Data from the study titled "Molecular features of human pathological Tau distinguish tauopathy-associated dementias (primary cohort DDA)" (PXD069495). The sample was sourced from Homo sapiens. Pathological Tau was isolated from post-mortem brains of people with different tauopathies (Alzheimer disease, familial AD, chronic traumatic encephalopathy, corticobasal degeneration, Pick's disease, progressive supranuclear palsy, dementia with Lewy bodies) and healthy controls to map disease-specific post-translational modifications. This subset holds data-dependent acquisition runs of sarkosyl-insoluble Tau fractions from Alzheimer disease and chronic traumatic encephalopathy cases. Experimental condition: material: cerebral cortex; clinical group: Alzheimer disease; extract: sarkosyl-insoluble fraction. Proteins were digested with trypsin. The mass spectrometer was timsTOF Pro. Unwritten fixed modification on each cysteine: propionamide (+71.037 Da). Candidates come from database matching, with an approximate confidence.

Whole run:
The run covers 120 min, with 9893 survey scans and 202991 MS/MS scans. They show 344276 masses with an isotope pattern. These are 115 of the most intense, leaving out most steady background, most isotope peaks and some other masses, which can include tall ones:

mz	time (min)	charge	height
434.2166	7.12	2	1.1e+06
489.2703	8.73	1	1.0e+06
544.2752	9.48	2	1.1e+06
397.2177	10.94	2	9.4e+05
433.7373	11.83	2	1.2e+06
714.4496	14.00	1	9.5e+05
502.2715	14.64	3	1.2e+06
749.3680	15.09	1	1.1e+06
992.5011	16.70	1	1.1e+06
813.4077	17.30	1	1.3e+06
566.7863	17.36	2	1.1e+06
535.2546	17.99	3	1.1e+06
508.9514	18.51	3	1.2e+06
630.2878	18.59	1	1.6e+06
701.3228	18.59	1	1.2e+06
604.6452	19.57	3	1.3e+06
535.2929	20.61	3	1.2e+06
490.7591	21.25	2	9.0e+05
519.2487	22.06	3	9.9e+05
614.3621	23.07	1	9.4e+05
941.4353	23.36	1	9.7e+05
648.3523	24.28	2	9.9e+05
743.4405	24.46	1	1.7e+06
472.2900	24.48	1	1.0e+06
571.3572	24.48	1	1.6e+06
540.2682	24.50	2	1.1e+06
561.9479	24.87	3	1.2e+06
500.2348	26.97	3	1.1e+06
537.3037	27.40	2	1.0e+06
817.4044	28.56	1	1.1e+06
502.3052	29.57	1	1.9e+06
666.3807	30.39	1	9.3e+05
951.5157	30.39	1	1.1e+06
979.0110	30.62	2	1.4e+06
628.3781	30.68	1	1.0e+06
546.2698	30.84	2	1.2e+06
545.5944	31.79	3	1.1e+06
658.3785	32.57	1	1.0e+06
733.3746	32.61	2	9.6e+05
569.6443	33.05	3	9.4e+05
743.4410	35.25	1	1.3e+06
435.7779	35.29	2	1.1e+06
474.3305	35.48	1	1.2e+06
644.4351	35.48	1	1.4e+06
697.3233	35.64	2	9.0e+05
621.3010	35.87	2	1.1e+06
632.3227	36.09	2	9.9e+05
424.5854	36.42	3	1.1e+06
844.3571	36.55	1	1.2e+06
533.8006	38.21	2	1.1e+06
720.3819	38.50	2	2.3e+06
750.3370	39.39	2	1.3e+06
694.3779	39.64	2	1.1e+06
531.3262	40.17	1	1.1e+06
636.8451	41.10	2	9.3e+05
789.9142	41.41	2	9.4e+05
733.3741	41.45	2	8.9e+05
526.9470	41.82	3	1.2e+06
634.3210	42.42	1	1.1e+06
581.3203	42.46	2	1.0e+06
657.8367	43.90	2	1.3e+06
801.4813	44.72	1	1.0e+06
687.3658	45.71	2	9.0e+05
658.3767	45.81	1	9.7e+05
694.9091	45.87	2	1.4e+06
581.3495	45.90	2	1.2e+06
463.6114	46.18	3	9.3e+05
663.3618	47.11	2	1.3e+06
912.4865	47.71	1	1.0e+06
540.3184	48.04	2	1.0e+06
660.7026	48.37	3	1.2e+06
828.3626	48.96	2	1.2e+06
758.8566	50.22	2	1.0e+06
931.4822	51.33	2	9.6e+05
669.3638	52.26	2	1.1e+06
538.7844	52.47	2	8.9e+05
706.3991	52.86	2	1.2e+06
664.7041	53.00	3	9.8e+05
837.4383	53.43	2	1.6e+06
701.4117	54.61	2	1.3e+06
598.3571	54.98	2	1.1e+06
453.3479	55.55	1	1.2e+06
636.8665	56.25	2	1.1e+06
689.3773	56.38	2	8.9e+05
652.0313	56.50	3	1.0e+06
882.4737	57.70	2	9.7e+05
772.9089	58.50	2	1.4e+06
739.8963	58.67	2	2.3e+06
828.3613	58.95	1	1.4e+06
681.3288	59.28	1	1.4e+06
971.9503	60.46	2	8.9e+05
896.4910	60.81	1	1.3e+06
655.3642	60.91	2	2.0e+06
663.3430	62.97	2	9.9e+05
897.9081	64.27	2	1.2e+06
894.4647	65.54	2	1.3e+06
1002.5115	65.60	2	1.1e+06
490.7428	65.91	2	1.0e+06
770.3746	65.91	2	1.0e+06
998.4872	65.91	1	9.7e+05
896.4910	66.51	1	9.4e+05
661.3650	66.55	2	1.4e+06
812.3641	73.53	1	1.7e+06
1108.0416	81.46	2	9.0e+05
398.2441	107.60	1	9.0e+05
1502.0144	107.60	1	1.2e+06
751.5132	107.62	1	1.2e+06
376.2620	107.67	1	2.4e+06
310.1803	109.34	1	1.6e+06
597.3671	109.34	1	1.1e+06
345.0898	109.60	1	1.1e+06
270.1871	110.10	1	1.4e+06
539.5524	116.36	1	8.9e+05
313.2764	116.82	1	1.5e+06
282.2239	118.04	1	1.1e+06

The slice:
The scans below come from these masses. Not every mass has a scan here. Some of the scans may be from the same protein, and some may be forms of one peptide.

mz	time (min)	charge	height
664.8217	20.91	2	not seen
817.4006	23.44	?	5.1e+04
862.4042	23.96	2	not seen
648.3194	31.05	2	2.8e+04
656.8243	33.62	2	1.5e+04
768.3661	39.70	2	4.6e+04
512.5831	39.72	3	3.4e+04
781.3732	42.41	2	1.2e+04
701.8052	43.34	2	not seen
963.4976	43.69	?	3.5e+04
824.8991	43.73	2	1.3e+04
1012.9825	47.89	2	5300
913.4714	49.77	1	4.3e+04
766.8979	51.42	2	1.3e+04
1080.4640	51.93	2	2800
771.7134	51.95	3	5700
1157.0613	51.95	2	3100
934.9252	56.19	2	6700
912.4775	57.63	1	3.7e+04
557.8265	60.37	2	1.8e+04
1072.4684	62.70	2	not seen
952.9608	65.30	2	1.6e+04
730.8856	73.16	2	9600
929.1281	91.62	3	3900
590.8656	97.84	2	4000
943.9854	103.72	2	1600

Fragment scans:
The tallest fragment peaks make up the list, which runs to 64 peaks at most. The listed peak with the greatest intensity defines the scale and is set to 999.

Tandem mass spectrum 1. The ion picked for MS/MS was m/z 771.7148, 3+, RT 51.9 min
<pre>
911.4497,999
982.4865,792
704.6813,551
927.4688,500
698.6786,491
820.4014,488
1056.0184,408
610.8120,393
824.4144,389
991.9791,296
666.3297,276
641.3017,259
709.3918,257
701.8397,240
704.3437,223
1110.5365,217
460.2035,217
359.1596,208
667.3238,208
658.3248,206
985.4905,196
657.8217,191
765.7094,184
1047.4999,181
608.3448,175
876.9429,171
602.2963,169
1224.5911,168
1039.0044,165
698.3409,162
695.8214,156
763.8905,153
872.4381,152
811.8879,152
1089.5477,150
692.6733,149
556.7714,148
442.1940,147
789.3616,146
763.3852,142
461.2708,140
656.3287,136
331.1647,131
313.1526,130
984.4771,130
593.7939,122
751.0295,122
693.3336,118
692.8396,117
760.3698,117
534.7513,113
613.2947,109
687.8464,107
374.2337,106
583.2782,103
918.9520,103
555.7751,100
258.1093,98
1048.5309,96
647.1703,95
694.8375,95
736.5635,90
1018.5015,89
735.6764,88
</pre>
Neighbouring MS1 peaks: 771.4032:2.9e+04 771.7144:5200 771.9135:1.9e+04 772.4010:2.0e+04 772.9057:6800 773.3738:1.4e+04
Fragment assignments: y4+ = 374.2337, y5+ = 461.2708, y6+ = 608.3448, y7+ = 709.3918, y8+ = 824.4144, y9+ = 911.4497, y10+ = 982.4865, y11+ = 1110.5365, y11++ = 555.7751, y12+ = 1224.5911, y16++ = 820.4014, y17++ = 876.9429, y18++ = 927.4688, y19++ = 991.9791, y20++ = 1056.0184, y20+++ = 704.3437, b3+ = 331.1647, b4+ = 460.2035, b7+ = 789.3616, b9+ = 1018.5015, b10+ = 1089.5477, b11++ = 602.2963, b12++ = 666.3297, b13++ = 701.8397, y16-NH3++ = 811.8879, y18-NH3++ = 918.9520, y20-NH3++ = 1047.4999, b3-H2O+ = 313.1526, b4-H2O+ = 442.1940, b6-H2O+ = 656.3287, b11-NH3++ = 593.7939, b12-NH3++ = 657.8217, b13-H2O++ = 692.8396, b13-NH3++ = 693.3336, parent-H2O+++ = 765.7094, int QE = 258.1093, int TQE = 359.1596, b12-NH3++ iso1 = 658.3248, y20+++ iso1 = 704.6813
Top hit: TTQETIDKTANQASDTFSGIGK
Reliability: 0.99
Competing matches: n/a

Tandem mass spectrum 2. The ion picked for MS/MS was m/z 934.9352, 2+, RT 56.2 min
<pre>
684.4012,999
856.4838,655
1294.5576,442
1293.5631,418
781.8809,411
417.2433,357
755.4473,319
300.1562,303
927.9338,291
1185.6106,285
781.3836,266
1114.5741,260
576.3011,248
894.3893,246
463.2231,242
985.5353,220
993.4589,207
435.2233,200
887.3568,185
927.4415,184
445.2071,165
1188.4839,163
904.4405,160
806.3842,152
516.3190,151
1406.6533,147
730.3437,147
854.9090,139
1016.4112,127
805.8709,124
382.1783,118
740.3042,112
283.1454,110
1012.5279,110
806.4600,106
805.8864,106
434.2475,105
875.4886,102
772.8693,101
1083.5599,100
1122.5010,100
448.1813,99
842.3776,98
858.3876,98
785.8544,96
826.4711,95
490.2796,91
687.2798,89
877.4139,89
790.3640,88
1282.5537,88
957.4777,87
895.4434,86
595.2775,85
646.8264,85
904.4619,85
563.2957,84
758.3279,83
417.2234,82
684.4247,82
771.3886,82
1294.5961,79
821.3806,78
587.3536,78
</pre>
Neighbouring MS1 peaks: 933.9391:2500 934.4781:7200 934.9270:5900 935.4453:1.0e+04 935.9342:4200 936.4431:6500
Fragment assignments: y3+ = 434.2475, y4+ = 563.2957, y7+ = 894.3893, y8+ = 993.4589, y9+ = 1122.5010, y11+ = 1293.5631, y12+ = 1406.6533, b3+ = 300.1562, b4+ = 463.2231, b5+ = 576.3011, y3-NH3+ = 417.2234, b4-H2O+ = 445.2071, b7-NH3+ = 730.3437, b9-H2O+ = 957.4777, a4+ = 435.2233, y11+ iso1 = 1294.5576
Top hit: EVAYLGNEVSDEECLK
Reliability: 0.99
Competing matches: n/a

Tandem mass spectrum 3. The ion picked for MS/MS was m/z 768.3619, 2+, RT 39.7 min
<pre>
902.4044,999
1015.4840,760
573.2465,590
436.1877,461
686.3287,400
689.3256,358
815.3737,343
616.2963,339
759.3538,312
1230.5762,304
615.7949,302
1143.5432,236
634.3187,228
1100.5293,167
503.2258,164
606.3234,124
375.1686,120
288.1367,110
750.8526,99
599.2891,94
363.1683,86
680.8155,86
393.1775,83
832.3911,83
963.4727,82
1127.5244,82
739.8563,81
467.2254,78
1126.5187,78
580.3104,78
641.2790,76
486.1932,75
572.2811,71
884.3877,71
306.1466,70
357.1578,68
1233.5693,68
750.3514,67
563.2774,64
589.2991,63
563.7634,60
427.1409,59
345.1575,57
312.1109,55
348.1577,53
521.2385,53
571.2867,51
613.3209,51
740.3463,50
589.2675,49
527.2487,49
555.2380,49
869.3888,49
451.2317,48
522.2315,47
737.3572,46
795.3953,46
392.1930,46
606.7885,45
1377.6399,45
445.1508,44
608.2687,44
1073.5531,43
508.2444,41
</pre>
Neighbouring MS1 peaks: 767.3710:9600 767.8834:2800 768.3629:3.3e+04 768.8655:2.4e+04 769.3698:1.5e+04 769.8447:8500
Fragment assignments: y3+ = 436.1877, y4+ = 573.2465, y5+ = 686.3287, y6+ = 815.3737, y7+ = 902.4044, y8+ = 1015.4840, y8++ = 508.2444, y9+ = 1143.5432, y9++ = 572.2811, y10+ = 1230.5762, y10++ = 615.7949, y11+ = 1377.6399, y11++ = 689.3256, y12++ = 739.8563, b3+ = 306.1466, b4+ = 393.1775, b5+ = 521.2385, b6+ = 634.3187, b9+ = 963.4727, b10+ = 1100.5293, y4-H2O+ = 555.2380, y7-H2O+ = 884.3877, y9-NH3+ = 1126.5187, y9-H2O++ = 563.2774, y9-NH3++ = 563.7634, y10-H2O++ = 606.7885, y11-NH3++ = 680.8155, b3-H2O+ = 288.1367, b4-H2O+ = 375.1686, b5-H2O+ = 503.2258, b8-H2O+ = 832.3911, a6+ = 606.3234, parent-H2O++ = 759.3538, int HC = 312.1109, int FSQ-H2O = 345.1575, int FSQ = 363.1683, int HCD = 427.1409, int SELH = 467.2254, y10++ iso1 = 616.2963, y9-NH3+ iso1 = 1127.5244
Top hit: GTFSQLSELHCDK
Reliability: 0.99
Competing matches: n/a

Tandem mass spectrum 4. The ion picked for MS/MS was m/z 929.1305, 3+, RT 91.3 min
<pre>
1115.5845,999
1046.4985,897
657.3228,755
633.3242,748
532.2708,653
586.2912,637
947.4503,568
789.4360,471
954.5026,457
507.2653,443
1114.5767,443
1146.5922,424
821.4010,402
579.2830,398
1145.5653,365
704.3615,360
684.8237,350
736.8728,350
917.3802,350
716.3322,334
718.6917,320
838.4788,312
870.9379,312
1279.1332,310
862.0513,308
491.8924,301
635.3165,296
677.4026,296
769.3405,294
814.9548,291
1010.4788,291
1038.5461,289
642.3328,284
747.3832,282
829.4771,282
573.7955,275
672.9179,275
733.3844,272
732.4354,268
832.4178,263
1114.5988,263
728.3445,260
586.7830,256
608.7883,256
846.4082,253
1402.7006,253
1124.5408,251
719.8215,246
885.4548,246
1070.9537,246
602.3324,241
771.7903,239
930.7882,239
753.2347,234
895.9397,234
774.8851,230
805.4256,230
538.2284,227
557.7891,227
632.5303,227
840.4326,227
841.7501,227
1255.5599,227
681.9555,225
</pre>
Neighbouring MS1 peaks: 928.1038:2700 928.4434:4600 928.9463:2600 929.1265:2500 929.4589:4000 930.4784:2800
Fragment assignments: y5+ = 532.2708, y6+ = 633.3242, y7+ = 704.3615, y8+ = 832.4178, y9+ = 947.4503, y10+ = 1046.4985, y11+ = 1145.5653, y14++ = 736.8728, y27++ = 1279.1332, b6+ = 586.2912, y14-NH3++ = 728.3445, b8-NH3+ = 769.3405
Top hit: VEGTAQEAVSAAGAAAQQVVDQATEAGQK
Reliability: 0.90
Competing matches: n/a

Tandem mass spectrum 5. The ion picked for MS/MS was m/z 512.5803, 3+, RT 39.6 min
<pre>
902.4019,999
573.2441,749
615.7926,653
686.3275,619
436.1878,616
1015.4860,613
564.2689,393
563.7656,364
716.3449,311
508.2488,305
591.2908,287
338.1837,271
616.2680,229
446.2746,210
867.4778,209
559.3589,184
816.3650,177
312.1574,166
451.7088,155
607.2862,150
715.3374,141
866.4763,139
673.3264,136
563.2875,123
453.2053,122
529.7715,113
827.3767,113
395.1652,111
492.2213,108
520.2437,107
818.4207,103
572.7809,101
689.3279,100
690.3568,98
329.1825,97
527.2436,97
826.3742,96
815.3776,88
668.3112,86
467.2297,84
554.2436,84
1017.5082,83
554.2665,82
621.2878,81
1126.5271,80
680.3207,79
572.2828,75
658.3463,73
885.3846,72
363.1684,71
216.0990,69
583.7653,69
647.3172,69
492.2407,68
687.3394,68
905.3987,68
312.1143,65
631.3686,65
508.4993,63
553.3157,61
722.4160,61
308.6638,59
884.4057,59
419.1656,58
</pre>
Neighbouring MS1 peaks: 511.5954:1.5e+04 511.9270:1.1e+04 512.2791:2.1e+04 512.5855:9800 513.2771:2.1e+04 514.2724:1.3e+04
The same neutral mass as scan 3, at another charge and at about the same time. Shared peaks include that scan's y5+, y6+, y7+, y8+, y8++, y9++, y10++ and y11++.
Fragment assignments: y3+ = 436.1878, y4+ = 573.2441, y5+ = 686.3275, y6+ = 815.3776, y7+ = 902.4019, y7++ = 451.7088, y8+ = 1015.4860, y8++ = 508.2488, y9++ = 572.2828, y10++ = 615.7926, y11++ = 689.3279, y3-NH3+ = 419.1656, y5-H2O+ = 668.3112, y7-H2O+ = 884.4057, y7-NH3+ = 885.3846, y9-NH3+ = 1126.5271, y9-NH3++ = 563.7656, y10-NH3++ = 607.2862, y11-H2O++ = 680.3207, int SQ = 216.0990, int HC = 312.1143, int SQL = 329.1825, int FSQ = 363.1684, int ELHC = 554.2436, y9-NH3++ iso1 = 564.2689, y9++ iso1 = 572.7809
Top hit: GTFSQLSELHCDK
Reliability: 0.99
Competing matches: n/a

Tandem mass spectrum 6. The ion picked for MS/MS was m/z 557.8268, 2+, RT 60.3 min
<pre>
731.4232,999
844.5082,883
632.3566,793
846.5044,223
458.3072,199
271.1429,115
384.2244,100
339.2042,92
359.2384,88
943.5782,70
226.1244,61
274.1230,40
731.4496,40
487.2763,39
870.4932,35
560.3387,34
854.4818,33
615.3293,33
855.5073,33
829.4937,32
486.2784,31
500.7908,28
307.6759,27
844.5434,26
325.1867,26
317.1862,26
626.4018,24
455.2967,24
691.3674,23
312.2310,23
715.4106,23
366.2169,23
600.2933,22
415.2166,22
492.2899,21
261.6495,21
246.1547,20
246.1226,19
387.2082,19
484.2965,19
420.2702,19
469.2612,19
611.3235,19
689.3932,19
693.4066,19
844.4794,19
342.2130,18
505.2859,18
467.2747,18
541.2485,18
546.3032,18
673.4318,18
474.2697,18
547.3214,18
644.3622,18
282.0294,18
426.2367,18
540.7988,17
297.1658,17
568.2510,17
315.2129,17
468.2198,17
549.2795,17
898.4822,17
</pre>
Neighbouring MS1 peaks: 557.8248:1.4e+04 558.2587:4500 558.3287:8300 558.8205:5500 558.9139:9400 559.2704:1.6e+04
Fragment assignments: y2+ = 246.1547, y3+ = 359.2384, y4+ = 458.3072, y5+ = 632.3566, y6+ = 731.4232, y6++ = 366.2169, y7+ = 844.5082, y8+ = 943.5782, b3+ = 271.1429, b4+ = 384.2244, y3-NH3+ = 342.2130, y5-NH3+ = 615.3293, int VC = 274.1230, int VLV = 312.2310, int LVC = 387.2082, int VLVC = 486.2784
Top hit: GNVLVCVLAR
Reliability: 0.99
Competing matches: n/a

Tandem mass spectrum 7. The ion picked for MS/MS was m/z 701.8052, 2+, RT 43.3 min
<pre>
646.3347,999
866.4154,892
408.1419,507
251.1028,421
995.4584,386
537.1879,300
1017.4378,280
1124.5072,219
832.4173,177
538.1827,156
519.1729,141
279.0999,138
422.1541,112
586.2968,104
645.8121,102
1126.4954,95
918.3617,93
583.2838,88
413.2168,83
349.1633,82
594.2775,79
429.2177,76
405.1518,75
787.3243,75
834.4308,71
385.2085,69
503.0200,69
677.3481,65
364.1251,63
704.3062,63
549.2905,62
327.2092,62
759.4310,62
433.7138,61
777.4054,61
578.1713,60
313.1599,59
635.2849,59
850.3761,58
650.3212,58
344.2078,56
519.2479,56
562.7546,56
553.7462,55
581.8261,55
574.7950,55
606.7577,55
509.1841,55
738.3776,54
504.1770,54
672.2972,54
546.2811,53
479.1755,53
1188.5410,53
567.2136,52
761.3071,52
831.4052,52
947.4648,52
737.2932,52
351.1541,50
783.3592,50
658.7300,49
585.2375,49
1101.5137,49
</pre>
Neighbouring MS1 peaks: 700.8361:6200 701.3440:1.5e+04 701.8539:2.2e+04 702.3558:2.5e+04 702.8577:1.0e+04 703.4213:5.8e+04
Fragment assignments: y2+ = 349.1633, y4+ = 549.2905, y5+ = 646.3347, y7+ = 866.4154, y7++ = 433.7138, y8+ = 995.4584, y9+ = 1124.5072, y9++ = 562.7546, b2+ = 279.0999, b3+ = 408.1419, b4+ = 537.1879, y9-H2O++ = 553.7462, y10-H2O++ = 635.2849, b4-H2O+ = 519.1729, a2+ = 251.1028, int YEE = 422.1541, int EEYG = 479.1755
Top hit: DYEEYGPSICR
Reliability: 0.99
Competing matches: n/a

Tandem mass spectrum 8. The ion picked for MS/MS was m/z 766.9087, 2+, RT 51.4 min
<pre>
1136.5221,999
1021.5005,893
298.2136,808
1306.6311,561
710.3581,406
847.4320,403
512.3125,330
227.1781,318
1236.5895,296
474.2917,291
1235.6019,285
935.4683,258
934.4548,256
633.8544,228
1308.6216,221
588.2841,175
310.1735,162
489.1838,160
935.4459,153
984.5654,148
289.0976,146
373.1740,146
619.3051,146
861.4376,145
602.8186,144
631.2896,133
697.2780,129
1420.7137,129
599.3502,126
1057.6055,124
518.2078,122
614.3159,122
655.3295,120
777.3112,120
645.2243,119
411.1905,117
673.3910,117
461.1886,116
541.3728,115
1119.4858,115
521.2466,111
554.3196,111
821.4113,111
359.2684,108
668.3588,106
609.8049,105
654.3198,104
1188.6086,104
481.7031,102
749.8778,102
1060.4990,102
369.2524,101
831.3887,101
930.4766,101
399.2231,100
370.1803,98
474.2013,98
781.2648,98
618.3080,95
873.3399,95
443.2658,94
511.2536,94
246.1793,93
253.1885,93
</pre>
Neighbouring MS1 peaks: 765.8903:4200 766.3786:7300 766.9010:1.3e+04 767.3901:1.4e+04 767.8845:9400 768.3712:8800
Fragment assignments: y2+ = 246.1793, y3+ = 359.2684, y4+ = 474.2917, y6+ = 673.3910, y7+ = 847.4320, y8+ = 934.4548, y9+ = 1021.5005, y9++ = 511.2536, y10+ = 1136.5221, y11+ = 1235.6019, y11++ = 618.3080, y12+ = 1306.6311, y13++ = 710.3581, b2+ = 227.1781, b3+ = 298.2136, b5+ = 512.3125, b6+ = 599.3502, y10-NH3+ = 1119.4858, b7-H2O+ = 668.3588, int AVDS = 373.1740, int LAVD = 399.2231
Top hit: ILAVDSSCQADLVK
Reliability: 0.99
Competing matches: n/a

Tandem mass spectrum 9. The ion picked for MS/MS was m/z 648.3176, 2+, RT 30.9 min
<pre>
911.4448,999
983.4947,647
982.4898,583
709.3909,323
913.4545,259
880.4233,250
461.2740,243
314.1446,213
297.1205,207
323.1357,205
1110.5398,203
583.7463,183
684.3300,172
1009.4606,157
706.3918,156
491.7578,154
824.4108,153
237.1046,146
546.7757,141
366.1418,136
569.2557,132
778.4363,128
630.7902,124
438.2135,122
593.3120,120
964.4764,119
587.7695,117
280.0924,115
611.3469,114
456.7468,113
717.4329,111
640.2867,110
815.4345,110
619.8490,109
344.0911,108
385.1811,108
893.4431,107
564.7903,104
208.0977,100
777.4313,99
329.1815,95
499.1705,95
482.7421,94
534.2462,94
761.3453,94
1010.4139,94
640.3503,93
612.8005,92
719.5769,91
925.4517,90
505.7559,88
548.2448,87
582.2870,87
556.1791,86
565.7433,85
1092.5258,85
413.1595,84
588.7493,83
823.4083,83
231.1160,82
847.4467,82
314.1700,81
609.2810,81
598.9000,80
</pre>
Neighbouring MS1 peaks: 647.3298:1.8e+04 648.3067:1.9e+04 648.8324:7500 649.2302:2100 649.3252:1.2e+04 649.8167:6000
Compared with scan 1, the neutral mass is about 1017.50 Da lighter. Shared peaks include scan 1's y5+, y7+, y8+, y9+, y10+ and y11+.
Fragment assignments: y5+ = 461.2740, y7+ = 709.3909, y8+ = 824.4108, y9+ = 911.4448, y10+ = 982.4898, y11+ = 1110.5398, y12++ = 612.8005, b3+ = 314.1446, b4+ = 385.1811, y9-H2O+ = 893.4431, y10-H2O+ = 964.4764, y10-H2O++ = 482.7421, y11-H2O+ = 1092.5258, y11-H2O++ = 546.7757, b3-NH3+ = 297.1205, y10+ iso1 = 983.4947
Top hit: ANQASDTFSGIGK
Reliability: 0.99
Competing matches: n/a

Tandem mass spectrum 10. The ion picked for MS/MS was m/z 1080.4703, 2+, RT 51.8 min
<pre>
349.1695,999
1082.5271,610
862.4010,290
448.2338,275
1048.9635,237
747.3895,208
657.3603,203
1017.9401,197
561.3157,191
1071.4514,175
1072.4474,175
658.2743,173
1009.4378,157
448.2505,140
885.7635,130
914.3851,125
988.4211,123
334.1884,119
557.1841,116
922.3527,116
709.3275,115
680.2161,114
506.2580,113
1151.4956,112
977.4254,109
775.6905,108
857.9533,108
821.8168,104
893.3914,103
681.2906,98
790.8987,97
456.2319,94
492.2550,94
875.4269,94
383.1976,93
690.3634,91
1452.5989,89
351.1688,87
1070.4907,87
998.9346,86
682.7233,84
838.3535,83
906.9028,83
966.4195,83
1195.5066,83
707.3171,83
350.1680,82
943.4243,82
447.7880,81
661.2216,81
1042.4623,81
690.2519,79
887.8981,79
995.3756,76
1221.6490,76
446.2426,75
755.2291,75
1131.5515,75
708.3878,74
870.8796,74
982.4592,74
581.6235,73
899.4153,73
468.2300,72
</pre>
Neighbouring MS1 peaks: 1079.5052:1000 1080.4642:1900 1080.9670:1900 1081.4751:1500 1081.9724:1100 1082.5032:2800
Fragment assignments: y2+ = 349.1695, y3+ = 448.2338, y4+ = 561.3157, y5+ = 690.3634, y6+ = 747.3895, y7+ = 862.4010, y8+ = 1009.4378, y10+ = 1195.5066, y12+ = 1452.5989, b5+ = 492.2550, b11+ = 1151.4956, parent-H2O++ = 1071.4514
Top hit: VSFASTDEQDAM[Oxidation]DGELVCR
Reliability: 0.99
Competing matches: n/a

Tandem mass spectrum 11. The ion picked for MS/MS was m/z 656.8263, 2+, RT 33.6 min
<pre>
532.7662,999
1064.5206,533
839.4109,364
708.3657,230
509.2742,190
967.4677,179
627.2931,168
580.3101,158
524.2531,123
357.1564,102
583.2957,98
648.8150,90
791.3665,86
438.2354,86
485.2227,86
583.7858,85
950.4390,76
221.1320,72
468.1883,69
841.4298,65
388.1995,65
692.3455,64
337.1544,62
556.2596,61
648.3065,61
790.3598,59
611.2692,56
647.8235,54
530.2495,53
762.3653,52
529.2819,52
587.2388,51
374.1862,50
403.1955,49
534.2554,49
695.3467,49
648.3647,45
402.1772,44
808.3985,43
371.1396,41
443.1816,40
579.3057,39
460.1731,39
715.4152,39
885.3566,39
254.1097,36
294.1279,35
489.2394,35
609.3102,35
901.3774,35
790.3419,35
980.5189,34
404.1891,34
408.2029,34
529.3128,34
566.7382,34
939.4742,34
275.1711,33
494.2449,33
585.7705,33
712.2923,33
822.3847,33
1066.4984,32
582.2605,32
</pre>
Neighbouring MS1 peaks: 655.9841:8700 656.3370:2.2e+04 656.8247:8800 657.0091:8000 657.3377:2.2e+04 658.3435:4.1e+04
Fragment assignments: y2+ = 275.1711, y3+ = 438.2354, y4+ = 509.2742, y5+ = 580.3101, y6+ = 708.3657, y7+ = 839.4109, y8+ = 967.4677, y9+ = 1064.5206, y9++ = 532.7662, y10++ = 583.2957, y7-NH3+ = 822.3847, y8-NH3+ = 950.4390, y9-NH3++ = 524.2531, a2+ = 221.1320, parent-H2O++ = 647.8235, parent-NH3++ = 648.3065, int PQMQA = 556.2596, int PQMQAA = 627.2931
Top hit: FTPQMQAAYQK
Reliability: 0.99
Competing matches: n/a

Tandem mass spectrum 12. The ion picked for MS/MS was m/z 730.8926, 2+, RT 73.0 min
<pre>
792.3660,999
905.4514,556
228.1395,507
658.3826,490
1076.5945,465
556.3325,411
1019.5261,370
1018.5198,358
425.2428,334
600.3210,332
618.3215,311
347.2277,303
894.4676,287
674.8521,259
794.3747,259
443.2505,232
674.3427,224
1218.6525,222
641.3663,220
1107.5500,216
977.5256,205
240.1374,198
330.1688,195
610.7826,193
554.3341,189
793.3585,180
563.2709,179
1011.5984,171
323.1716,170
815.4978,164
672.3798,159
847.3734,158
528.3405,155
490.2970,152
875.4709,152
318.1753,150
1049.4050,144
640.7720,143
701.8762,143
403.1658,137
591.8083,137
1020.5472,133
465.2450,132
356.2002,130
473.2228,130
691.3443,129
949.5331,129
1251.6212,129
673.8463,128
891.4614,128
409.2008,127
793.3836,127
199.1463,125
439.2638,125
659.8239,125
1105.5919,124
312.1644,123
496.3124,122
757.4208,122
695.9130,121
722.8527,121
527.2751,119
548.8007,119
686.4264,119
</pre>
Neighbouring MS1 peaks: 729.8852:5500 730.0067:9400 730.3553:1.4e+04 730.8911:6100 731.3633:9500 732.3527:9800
Fragment assignments: y5+ = 618.3215, y6+ = 792.3660, y7+ = 905.4514, y10+ = 1218.6525, b3+ = 330.1688, b4+ = 443.2505, b5+ = 556.3325, b4-H2O+ = 425.2428, a5+ = 528.3405
Top hit: LESLLLCTLNDR
Reliability: 0.99
Competing matches: n/a

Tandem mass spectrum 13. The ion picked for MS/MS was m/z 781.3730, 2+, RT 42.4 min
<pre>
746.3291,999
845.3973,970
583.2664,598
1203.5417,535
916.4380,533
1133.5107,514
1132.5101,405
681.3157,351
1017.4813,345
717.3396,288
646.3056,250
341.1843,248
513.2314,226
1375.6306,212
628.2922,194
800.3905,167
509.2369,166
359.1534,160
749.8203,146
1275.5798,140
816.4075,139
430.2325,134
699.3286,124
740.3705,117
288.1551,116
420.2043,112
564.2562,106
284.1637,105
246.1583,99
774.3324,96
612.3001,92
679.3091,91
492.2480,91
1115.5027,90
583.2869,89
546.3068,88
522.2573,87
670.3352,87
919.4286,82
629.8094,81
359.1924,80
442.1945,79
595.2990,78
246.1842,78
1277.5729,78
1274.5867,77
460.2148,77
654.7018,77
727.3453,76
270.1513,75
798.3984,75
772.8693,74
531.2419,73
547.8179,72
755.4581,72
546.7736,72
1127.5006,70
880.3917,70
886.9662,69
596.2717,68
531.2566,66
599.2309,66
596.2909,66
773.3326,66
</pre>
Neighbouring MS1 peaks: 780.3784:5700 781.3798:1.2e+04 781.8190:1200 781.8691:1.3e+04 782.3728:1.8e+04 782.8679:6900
Fragment assignments: y2+ = 246.1583, y3+ = 420.2043, y4+ = 583.2664, y5+ = 746.3291, y6+ = 845.3973, y7+ = 916.4380, y8+ = 1017.4813, y8++ = 509.2369, y9+ = 1132.5101, y10+ = 1203.5417, y11+ = 1274.5867, y12+ = 1375.6306, b3+ = 288.1551, b4+ = 359.1924, b5+ = 430.2325, b7+ = 646.3056, b8+ = 717.3396, b9+ = 816.4075, y12-H2O++ = 679.3091, b4-H2O+ = 341.1843, b7-H2O+ = 628.2922, b8-H2O+ = 699.3286, b9-H2O+ = 798.3984, int TAAD = 359.1534, y9+ iso1 = 1133.5107
Top hit: SVTAADTAVYYCAR
Reliability: 0.99
Competing matches: n/a

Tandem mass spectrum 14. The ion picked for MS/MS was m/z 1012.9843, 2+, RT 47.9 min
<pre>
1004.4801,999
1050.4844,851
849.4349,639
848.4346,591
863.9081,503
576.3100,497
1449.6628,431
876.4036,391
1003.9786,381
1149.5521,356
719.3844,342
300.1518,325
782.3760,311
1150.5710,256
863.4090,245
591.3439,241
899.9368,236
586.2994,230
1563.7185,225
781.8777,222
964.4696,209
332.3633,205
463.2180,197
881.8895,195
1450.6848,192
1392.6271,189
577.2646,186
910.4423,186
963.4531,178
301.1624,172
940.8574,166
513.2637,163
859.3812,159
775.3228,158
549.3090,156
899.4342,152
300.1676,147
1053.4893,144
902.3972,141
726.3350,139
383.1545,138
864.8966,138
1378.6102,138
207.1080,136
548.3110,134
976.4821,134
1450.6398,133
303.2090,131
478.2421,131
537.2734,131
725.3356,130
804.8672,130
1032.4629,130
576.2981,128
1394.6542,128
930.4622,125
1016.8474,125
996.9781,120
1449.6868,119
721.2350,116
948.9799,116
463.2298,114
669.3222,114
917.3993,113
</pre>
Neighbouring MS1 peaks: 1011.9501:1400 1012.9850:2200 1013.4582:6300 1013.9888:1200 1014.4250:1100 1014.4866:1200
Relative to scan 2, the neutral mass is about 156.10 Da heavier. Shared peaks include scan 2's b3+, b4+ and b5+. Shifted by that mass: scan 2's y4+ to 719.3844 (y5+ here), y7+ to 1050.4844 (y8+ here), y8+ to 1149.5521 (y9+ here), y11+ to 1449.6628 (y12+ here).
Fragment assignments: y2+ = 303.2090, y5+ = 719.3844, y6+ = 848.4346, y7+ = 963.4531, y8+ = 1050.4844, y9+ = 1149.5521, y11+ = 1392.6271, y12+ = 1449.6628, y12++ = 725.3356, y13++ = 781.8777, y14++ = 863.4090, b3+ = 300.1518, b4+ = 463.2180, b5+ = 576.2981, b8+ = 876.4036, y8-H2O+ = 1032.4629, b8-NH3+ = 859.3812, b16-NH3++ = 917.3993, parent-H2O++ = 1003.9786, parent-NH3++ = 1004.4801, y13++ iso1 = 782.3760, y6+ iso1 = 849.4349, y14++ iso1 = 863.9081
Top hit: EVAYLGNEVSDEECLKR
Reliability: 0.99
Competing matches: n/a

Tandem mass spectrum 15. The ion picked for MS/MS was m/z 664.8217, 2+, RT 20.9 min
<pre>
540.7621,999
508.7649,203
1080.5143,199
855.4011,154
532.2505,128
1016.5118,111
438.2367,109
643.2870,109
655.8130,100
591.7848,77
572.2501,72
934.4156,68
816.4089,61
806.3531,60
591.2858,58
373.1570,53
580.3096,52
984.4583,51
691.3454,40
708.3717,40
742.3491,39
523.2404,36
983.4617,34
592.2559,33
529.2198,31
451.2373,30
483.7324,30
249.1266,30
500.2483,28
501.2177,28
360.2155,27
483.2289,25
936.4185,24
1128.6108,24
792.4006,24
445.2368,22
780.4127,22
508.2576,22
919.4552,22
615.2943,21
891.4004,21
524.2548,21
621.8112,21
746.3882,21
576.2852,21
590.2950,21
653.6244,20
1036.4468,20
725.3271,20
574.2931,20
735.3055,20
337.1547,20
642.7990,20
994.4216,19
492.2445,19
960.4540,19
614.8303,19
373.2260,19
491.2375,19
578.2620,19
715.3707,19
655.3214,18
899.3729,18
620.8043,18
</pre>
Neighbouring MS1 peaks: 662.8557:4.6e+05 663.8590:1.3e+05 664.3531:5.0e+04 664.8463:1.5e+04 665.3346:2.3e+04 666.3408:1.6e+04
Against scan 11, this peptide measures about 15.99 Da heavier. Shared peaks include scan 11's y3+, y5+ and y6+. Moved by the same mass, divided by the ion's charge: scan 11's y7+ to 855.4011, y8+ to 983.4617, y9+ to 1080.5143, y9++ to 540.7621, y10++ to 591.2858.
Fragment assignments: y3+ = 438.2367, y5+ = 580.3096, y6+ = 708.3717, y7+ = 855.4011, y8+ = 983.4617, y9+ = 1080.5143, y9++ = 540.7621, y10++ = 591.2858, b2+ = 249.1266, b8+ = 891.4004, y4-NH3+ = 492.2445, y6-NH3+ = 691.3454, y9-CH4SO+ = 1016.5118, y9-CH4SO++ = 508.7649, y9-NH3++ = 532.2505, b9-H2O+ = 1036.4468, parent-H2O++ = 655.8130, int PQM[Oxidation] = 373.1570, int PQM[Oxidation]QA = 572.2501, int PQM[Oxidation]QAA = 643.2870, y10++ iso1 = 591.7848
Top hit: FTPQM[Oxidation]QAAYQK
Reliability: 0.99
Competing matches: n/a

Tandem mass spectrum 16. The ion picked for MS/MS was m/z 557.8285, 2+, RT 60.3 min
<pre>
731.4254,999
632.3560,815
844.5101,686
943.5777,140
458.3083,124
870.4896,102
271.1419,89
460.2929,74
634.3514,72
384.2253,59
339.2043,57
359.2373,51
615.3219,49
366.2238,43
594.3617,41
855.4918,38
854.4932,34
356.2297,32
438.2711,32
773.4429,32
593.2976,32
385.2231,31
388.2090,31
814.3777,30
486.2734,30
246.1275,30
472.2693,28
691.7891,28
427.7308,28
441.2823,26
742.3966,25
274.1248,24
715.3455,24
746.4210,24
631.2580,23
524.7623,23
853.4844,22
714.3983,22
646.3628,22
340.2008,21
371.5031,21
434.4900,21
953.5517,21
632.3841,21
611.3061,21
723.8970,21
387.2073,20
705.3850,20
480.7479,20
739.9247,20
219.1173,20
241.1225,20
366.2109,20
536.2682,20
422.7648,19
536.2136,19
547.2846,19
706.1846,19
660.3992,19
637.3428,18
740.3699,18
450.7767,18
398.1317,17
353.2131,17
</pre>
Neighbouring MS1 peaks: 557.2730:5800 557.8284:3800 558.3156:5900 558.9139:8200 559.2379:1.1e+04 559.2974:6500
Same precursor as scan 6 and at about the same time. The peaks in common include scan 6's b4+, y3+, y4+, y5+, y6+, y6++, y7+ and y8+.
Fragment assignments: y3+ = 359.2373, y4+ = 458.3083, y5+ = 632.3560, y6+ = 731.4254, y6++ = 366.2109, y7+ = 844.5101, y8+ = 943.5777, b3+ = 271.1419, b4+ = 384.2253, y4-NH3+ = 441.2823, y5-NH3+ = 615.3219, y6-NH3+ = 714.3983, a4+ = 356.2297, int VC-CO = 246.1275, int VC = 274.1248, int LVC = 387.2073, int VLVC = 486.2734
Top hit: GNVLVCVLAR
Reliability: 0.99
Competing matches: n/a

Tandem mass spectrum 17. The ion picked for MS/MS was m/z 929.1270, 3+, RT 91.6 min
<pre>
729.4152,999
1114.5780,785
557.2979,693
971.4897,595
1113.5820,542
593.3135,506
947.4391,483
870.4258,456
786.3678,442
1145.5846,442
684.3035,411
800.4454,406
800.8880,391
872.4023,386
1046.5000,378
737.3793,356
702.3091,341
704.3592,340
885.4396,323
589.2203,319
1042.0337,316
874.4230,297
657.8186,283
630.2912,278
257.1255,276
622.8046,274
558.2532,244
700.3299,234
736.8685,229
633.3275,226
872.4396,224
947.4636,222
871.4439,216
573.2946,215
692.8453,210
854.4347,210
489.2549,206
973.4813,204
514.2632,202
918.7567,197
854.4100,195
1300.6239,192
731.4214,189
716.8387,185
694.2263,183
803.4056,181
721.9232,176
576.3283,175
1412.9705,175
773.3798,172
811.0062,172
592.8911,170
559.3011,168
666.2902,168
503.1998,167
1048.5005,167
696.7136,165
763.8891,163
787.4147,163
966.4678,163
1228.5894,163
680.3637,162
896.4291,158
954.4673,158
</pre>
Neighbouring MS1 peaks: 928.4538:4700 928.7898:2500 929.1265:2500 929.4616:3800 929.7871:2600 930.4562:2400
The same precursor as scan 4 and at about the same time. Recurring here: scan 4's y6+, y7+, y9+, y10+, y11+ and y14++.
Fragment assignments: y6+ = 633.3275, y7+ = 704.3592, y9+ = 947.4391, y10+ = 1046.5000, y11+ = 1145.5846, y11++ = 573.2946, y14++ = 736.8685, b8+ = 786.3678, b9+ = 885.4396, y5-H2O+ = 514.2632, y13-NH3++ = 692.8453, y15-NH3++ = 763.8891, b10-H2O+ = 954.4673, int AGQ = 257.1255
Top hit: VEGTAQEAVSAAGAAAQQVVDQATEAGQK
Reliability: 0.90
Competing matches: n/a

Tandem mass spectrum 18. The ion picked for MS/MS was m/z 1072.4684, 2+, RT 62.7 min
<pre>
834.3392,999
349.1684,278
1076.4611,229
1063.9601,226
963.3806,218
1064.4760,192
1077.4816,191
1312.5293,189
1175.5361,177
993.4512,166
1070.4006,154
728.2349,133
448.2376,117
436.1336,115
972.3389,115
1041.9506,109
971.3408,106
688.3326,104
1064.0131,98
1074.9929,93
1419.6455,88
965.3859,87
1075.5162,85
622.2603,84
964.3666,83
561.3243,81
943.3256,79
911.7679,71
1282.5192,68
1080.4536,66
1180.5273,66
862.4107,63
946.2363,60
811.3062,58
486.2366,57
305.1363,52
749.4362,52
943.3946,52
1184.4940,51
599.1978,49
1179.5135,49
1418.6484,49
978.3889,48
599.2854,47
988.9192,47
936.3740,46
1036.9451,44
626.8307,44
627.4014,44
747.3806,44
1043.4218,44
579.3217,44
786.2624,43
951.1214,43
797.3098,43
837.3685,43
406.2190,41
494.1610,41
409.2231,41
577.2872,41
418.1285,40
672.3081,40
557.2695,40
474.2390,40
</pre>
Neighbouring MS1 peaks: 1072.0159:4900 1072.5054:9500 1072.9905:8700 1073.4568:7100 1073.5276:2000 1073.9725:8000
Against scan 10, this peptide measures about 16.00 Da lighter. Shared peaks include scan 10's y2+, y3+, y4+, y6+ and y7+. Moved by the same mass: that scan's y8+ to 993.4512, y10+ to 1179.5135.
Fragment assignments: y2+ = 349.1684, y3+ = 448.2376, y4+ = 561.3243, y6+ = 747.3806, y7+ = 862.4107, y8+ = 993.4512, y9+ = 1064.4760, y10+ = 1179.5135, b8+ = 837.3685, b10+ = 1080.4536, b12+ = 1282.5192, b5-H2O+ = 474.2390, parent-NH3++ = 1063.9601, y10+ iso1 = 1180.5273
Top hit: VSFASTDEQDAMDGELVCR
Reliability: 0.99
Competing matches: n/a
Another precursor seems to contribute: CSCYEGWVLEPDGESCR (2+), giving b3+ = 436.1336, b4+ = 599.1978, y5+ = 622.2603, b5+ = 728.2349, y7+ = 834.3392, y8+ = 963.3806, b7+ = 971.3408, y10+ = 1175.5361, b10+ = 1312.5293, y12+ = 1418.6484

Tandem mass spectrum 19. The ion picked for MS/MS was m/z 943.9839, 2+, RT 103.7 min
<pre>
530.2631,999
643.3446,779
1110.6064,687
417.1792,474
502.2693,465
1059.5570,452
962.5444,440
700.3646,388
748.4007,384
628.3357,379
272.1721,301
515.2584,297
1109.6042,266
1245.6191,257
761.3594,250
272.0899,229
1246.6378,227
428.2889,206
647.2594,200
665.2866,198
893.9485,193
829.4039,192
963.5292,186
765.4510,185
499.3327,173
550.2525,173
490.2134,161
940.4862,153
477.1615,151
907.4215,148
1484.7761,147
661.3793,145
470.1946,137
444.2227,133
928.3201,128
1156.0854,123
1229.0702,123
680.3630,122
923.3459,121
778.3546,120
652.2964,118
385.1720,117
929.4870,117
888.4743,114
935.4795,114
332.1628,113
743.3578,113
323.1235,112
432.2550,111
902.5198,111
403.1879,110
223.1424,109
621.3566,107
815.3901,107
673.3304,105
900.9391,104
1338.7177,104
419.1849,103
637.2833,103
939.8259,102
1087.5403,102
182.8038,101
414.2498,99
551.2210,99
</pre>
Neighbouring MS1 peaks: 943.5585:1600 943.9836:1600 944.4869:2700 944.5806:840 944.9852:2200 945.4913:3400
Fragment assignments: y5+ = 661.3793, y6+ = 748.4007, y8+ = 962.5444, y9+ = 1109.6042, y12+ = 1484.7761, b4+ = 403.1879, b5+ = 550.2525, b6+ = 665.2866, b7+ = 778.3546, b3-H2O+ = 272.0899, b4-H2O+ = 385.1720, b6-H2O+ = 647.2594, b8-H2O+ = 907.4215, a6+ = 637.2833, parent-NH3++ = 935.4795
Top hit: DSSLFDIFTLSCNLLK
Reliability: 0.90
Competing matches: n/a

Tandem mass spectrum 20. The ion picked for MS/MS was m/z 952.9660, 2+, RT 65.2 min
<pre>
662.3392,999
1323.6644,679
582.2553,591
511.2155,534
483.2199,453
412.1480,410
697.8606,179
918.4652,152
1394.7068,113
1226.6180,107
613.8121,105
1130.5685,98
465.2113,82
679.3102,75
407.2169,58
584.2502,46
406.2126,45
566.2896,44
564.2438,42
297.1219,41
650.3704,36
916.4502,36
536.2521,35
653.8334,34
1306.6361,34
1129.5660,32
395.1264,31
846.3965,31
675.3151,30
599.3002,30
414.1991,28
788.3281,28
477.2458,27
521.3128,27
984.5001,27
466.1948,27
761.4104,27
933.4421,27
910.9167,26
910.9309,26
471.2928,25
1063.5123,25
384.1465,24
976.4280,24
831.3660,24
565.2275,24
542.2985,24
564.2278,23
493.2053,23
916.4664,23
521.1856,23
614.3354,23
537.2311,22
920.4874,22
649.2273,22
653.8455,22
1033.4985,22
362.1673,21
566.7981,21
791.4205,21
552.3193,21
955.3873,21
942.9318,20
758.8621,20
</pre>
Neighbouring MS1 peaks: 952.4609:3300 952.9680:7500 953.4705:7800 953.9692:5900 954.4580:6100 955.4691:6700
Fragment assignments: y4+ = 521.3128, y8+ = 918.4652, y10+ = 1129.5660, y11+ = 1226.6180, y11++ = 613.8121, y12+ = 1323.6644, y12++ = 662.3392, y13+ = 1394.7068, y13++ = 697.8606, b3+ = 297.1219, b4+ = 412.1480, b5+ = 511.2155, b6+ = 582.2553, b7+ = 679.3102, y12-NH3+ = 1306.6361, y12-NH3++ = 653.8334, b4-NH3+ = 395.1264, b5-H2O+ = 493.2053, b6-H2O+ = 564.2438, b6-NH3+ = 565.2275, a5+ = 483.2199, int PPPN = 406.2126, int QDVA = 414.1991
Top hit: [Gln->pyro-Glu]-QGQDVAPPPNPGDQIFNK
Reliability: 0.90
Competing matches: n/a

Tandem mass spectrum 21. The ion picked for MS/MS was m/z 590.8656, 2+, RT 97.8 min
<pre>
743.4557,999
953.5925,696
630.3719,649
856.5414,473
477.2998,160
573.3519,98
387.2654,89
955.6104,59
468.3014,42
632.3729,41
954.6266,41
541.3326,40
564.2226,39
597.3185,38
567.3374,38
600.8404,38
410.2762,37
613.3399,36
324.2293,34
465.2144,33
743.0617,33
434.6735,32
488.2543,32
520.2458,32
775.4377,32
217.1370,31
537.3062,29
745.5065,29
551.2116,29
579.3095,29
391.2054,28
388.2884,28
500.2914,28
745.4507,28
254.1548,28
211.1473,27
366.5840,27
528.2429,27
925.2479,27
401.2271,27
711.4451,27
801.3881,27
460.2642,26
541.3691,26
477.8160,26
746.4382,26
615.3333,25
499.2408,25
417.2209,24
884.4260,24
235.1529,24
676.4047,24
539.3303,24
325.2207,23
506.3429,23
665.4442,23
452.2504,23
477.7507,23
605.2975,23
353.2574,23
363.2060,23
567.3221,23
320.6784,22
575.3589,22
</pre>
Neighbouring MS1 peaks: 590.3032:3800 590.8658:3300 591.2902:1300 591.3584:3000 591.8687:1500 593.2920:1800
Fragment assignments: y4+ = 573.3519, y5+ = 630.3719, y6+ = 743.4557, y7+ = 856.5414, y8+ = 953.5925, y8++ = 477.2998, y5-NH3+ = 613.3399, int PLI = 324.2293
Top hit: AGVPLIGWVLR
Reliability: 0.99
Competing matches: n/a

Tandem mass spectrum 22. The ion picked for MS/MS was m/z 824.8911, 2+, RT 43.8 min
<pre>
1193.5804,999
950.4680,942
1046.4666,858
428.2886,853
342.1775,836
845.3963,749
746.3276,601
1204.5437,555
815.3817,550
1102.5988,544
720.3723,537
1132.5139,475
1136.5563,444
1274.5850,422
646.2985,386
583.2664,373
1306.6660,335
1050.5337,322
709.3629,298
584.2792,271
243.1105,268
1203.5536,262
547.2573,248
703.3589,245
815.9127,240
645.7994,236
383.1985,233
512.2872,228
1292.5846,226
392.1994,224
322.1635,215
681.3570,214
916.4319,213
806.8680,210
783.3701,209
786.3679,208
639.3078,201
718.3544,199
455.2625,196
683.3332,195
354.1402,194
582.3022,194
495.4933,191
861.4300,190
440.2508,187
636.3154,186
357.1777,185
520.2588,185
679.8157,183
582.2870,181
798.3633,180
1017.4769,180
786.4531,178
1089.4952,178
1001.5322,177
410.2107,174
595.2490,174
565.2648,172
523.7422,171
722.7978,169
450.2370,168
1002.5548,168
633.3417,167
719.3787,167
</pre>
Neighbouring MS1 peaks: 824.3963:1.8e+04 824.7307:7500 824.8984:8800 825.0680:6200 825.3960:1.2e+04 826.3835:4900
Against scan 13, the neutral mass is about 87.04 Da heavier. Shared peaks include that scan's y4+, y5+, y6+, y7+, y8+, y9+, y10+ and y11+.
Fragment assignments: y4+ = 583.2664, y5+ = 746.3276, y6+ = 845.3963, y7+ = 916.4319, y8+ = 1017.4769, y9+ = 1132.5139, y10+ = 1203.5536, y11+ = 1274.5850, y12-NH3++ = 679.8157, b4-H2O+ = 357.1777, b9-H2O+ = 786.3679
Top hit: SSVTAADTAVYYCAR
Reliability: 0.99
Competing matches: n/a

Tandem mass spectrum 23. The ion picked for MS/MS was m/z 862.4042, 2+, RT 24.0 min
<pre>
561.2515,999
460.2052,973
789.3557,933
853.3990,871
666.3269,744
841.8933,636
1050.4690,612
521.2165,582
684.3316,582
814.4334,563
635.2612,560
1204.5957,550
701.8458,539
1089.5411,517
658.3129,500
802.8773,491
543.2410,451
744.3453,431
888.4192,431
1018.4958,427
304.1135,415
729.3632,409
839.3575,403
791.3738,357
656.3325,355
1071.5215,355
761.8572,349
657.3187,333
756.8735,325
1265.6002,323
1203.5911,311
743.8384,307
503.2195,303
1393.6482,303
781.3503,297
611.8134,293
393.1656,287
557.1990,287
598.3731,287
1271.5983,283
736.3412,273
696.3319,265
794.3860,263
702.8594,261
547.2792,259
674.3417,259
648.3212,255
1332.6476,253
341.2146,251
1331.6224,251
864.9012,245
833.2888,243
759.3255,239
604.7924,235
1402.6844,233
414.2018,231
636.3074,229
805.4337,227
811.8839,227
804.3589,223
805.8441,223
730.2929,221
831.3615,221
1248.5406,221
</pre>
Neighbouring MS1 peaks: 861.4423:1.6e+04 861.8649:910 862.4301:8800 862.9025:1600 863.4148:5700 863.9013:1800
Relative to scan 1, the neutral mass is about 589.33 Da lighter. Shared peaks include scan 1's b4+, b7+, b9+, b10+, b12++ and b13++. Moved by the same mass: scan 1's y10+ to 393.1656 (y4+ here), y11+ to 521.2165 (y5+ here), y12+ to 635.2612 (y6+ here).
Fragment assignments: y4+ = 393.1656, y5+ = 521.2165, y6+ = 635.2612, y10+ = 1050.4690, y13+ = 1393.6482, y15++ = 811.8839, b4+ = 460.2052, b5+ = 561.2515, b6+ = 674.3417, b7+ = 789.3557, b9+ = 1018.4958, b10+ = 1089.5411, b11+ = 1203.5911, b12+ = 1331.6224, b12++ = 666.3269, b13+ = 1402.6844, b13++ = 701.8458, b15++ = 802.8773, y3-H2O+ = 304.1135, y5-H2O+ = 503.2195, b5-H2O+ = 543.2410, b6-H2O+ = 656.3325, b6-NH3+ = 657.3187, b10-H2O+ = 1071.5215, b14-H2O++ = 736.3412, parent-H2O++ = 853.3990
Top hit: TTQETIDKTANQASDT
Reliability: 0.99
Competing matches: n/a

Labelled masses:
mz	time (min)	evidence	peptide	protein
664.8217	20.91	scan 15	FTPQM[Oxidation]QAAYQK	HBD (or a close relative)
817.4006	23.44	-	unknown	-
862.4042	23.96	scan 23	TTQETIDKTANQASDT	ADIRF
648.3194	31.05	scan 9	ANQASDTFSGIGK	ADIRF
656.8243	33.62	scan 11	FTPQMQAAYQK	HBD (or a close relative)
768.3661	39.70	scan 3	GTFSQLSELHCDK	HBD (or a close relative)
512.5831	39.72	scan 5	GTFSQLSELHCDK	HBD (or a close relative)
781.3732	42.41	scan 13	SVTAADTAVYYCAR	IGHV4-31 (or a close relative)
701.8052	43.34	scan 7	DYEEYGPSICR	ACTR3B
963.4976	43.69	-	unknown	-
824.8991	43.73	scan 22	SSVTAADTAVYYCAR	IGHV4-31 (or a close relative)
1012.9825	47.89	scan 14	EVAYLGNEVSDEECLKR	CMAS
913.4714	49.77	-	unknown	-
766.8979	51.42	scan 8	ILAVDSSCQADLVK	RPTOR
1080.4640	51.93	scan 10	VSFASTDEQDAM[Oxidation]DGELVCR	XPO7
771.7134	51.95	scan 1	TTQETIDKTANQASDTFSGIGK	ADIRF
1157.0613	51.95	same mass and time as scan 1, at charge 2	TTQETIDKTANQASDTFSGIGK	ADIRF
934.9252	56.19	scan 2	EVAYLGNEVSDEECLK	CMAS
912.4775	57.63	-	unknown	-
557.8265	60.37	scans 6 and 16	GNVLVCVLAR	HBD (or a close relative)
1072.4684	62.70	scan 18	VSFASTDEQDAMDGELVCR	XPO7
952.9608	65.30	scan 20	[Gln->pyro-Glu]-QGQDVAPPPNPGDQIFNK	MAPRE3
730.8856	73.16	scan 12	LESLLLCTLNDR	RASA1
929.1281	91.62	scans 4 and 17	VEGTAQEAVSAAGAAAQQVVDQATEAGQK	ADIRF
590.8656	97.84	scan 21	AGVPLIGWVLR	CMAS
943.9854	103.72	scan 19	DSSLFDIFTLSCNLLK	XPO7

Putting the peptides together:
- Scans 1, 4, 9, 17 and 23: 4 peptides of Adipogenesis regulatory factor (ADIRF, Q15847). These scans cover residues 13-41 and 49-70 of its 76 residues.
- Scans 2, 14 and 21: 3 peptides of N-acylneuraminate cytidylyltransferase (CMAS, Q8NFW8). These scans cover residues 67-77 and 367-383 of its 434 residues.
- Scans 3, 5, 6, 11, 15 and 16: 3 peptides of Hemoglobin subunit delta (HBD, P02042). These scans cover residues 84-96, 108-117 and 123-133 of its 147 residues.
- Scans 10, 18 and 19: 2 peptides of Exportin-7 (XPO7, Q9UIA9). These scans cover residues 183-198 and 508-526 of its 1087 residues.
- Scans 13 and 22: 2 peptides of Immunoglobulin heavy variable 4-31 (IGHV4-31, P0DP07). These scans cover residues 104-118 of its 118 residues. Each could also come from a close relative.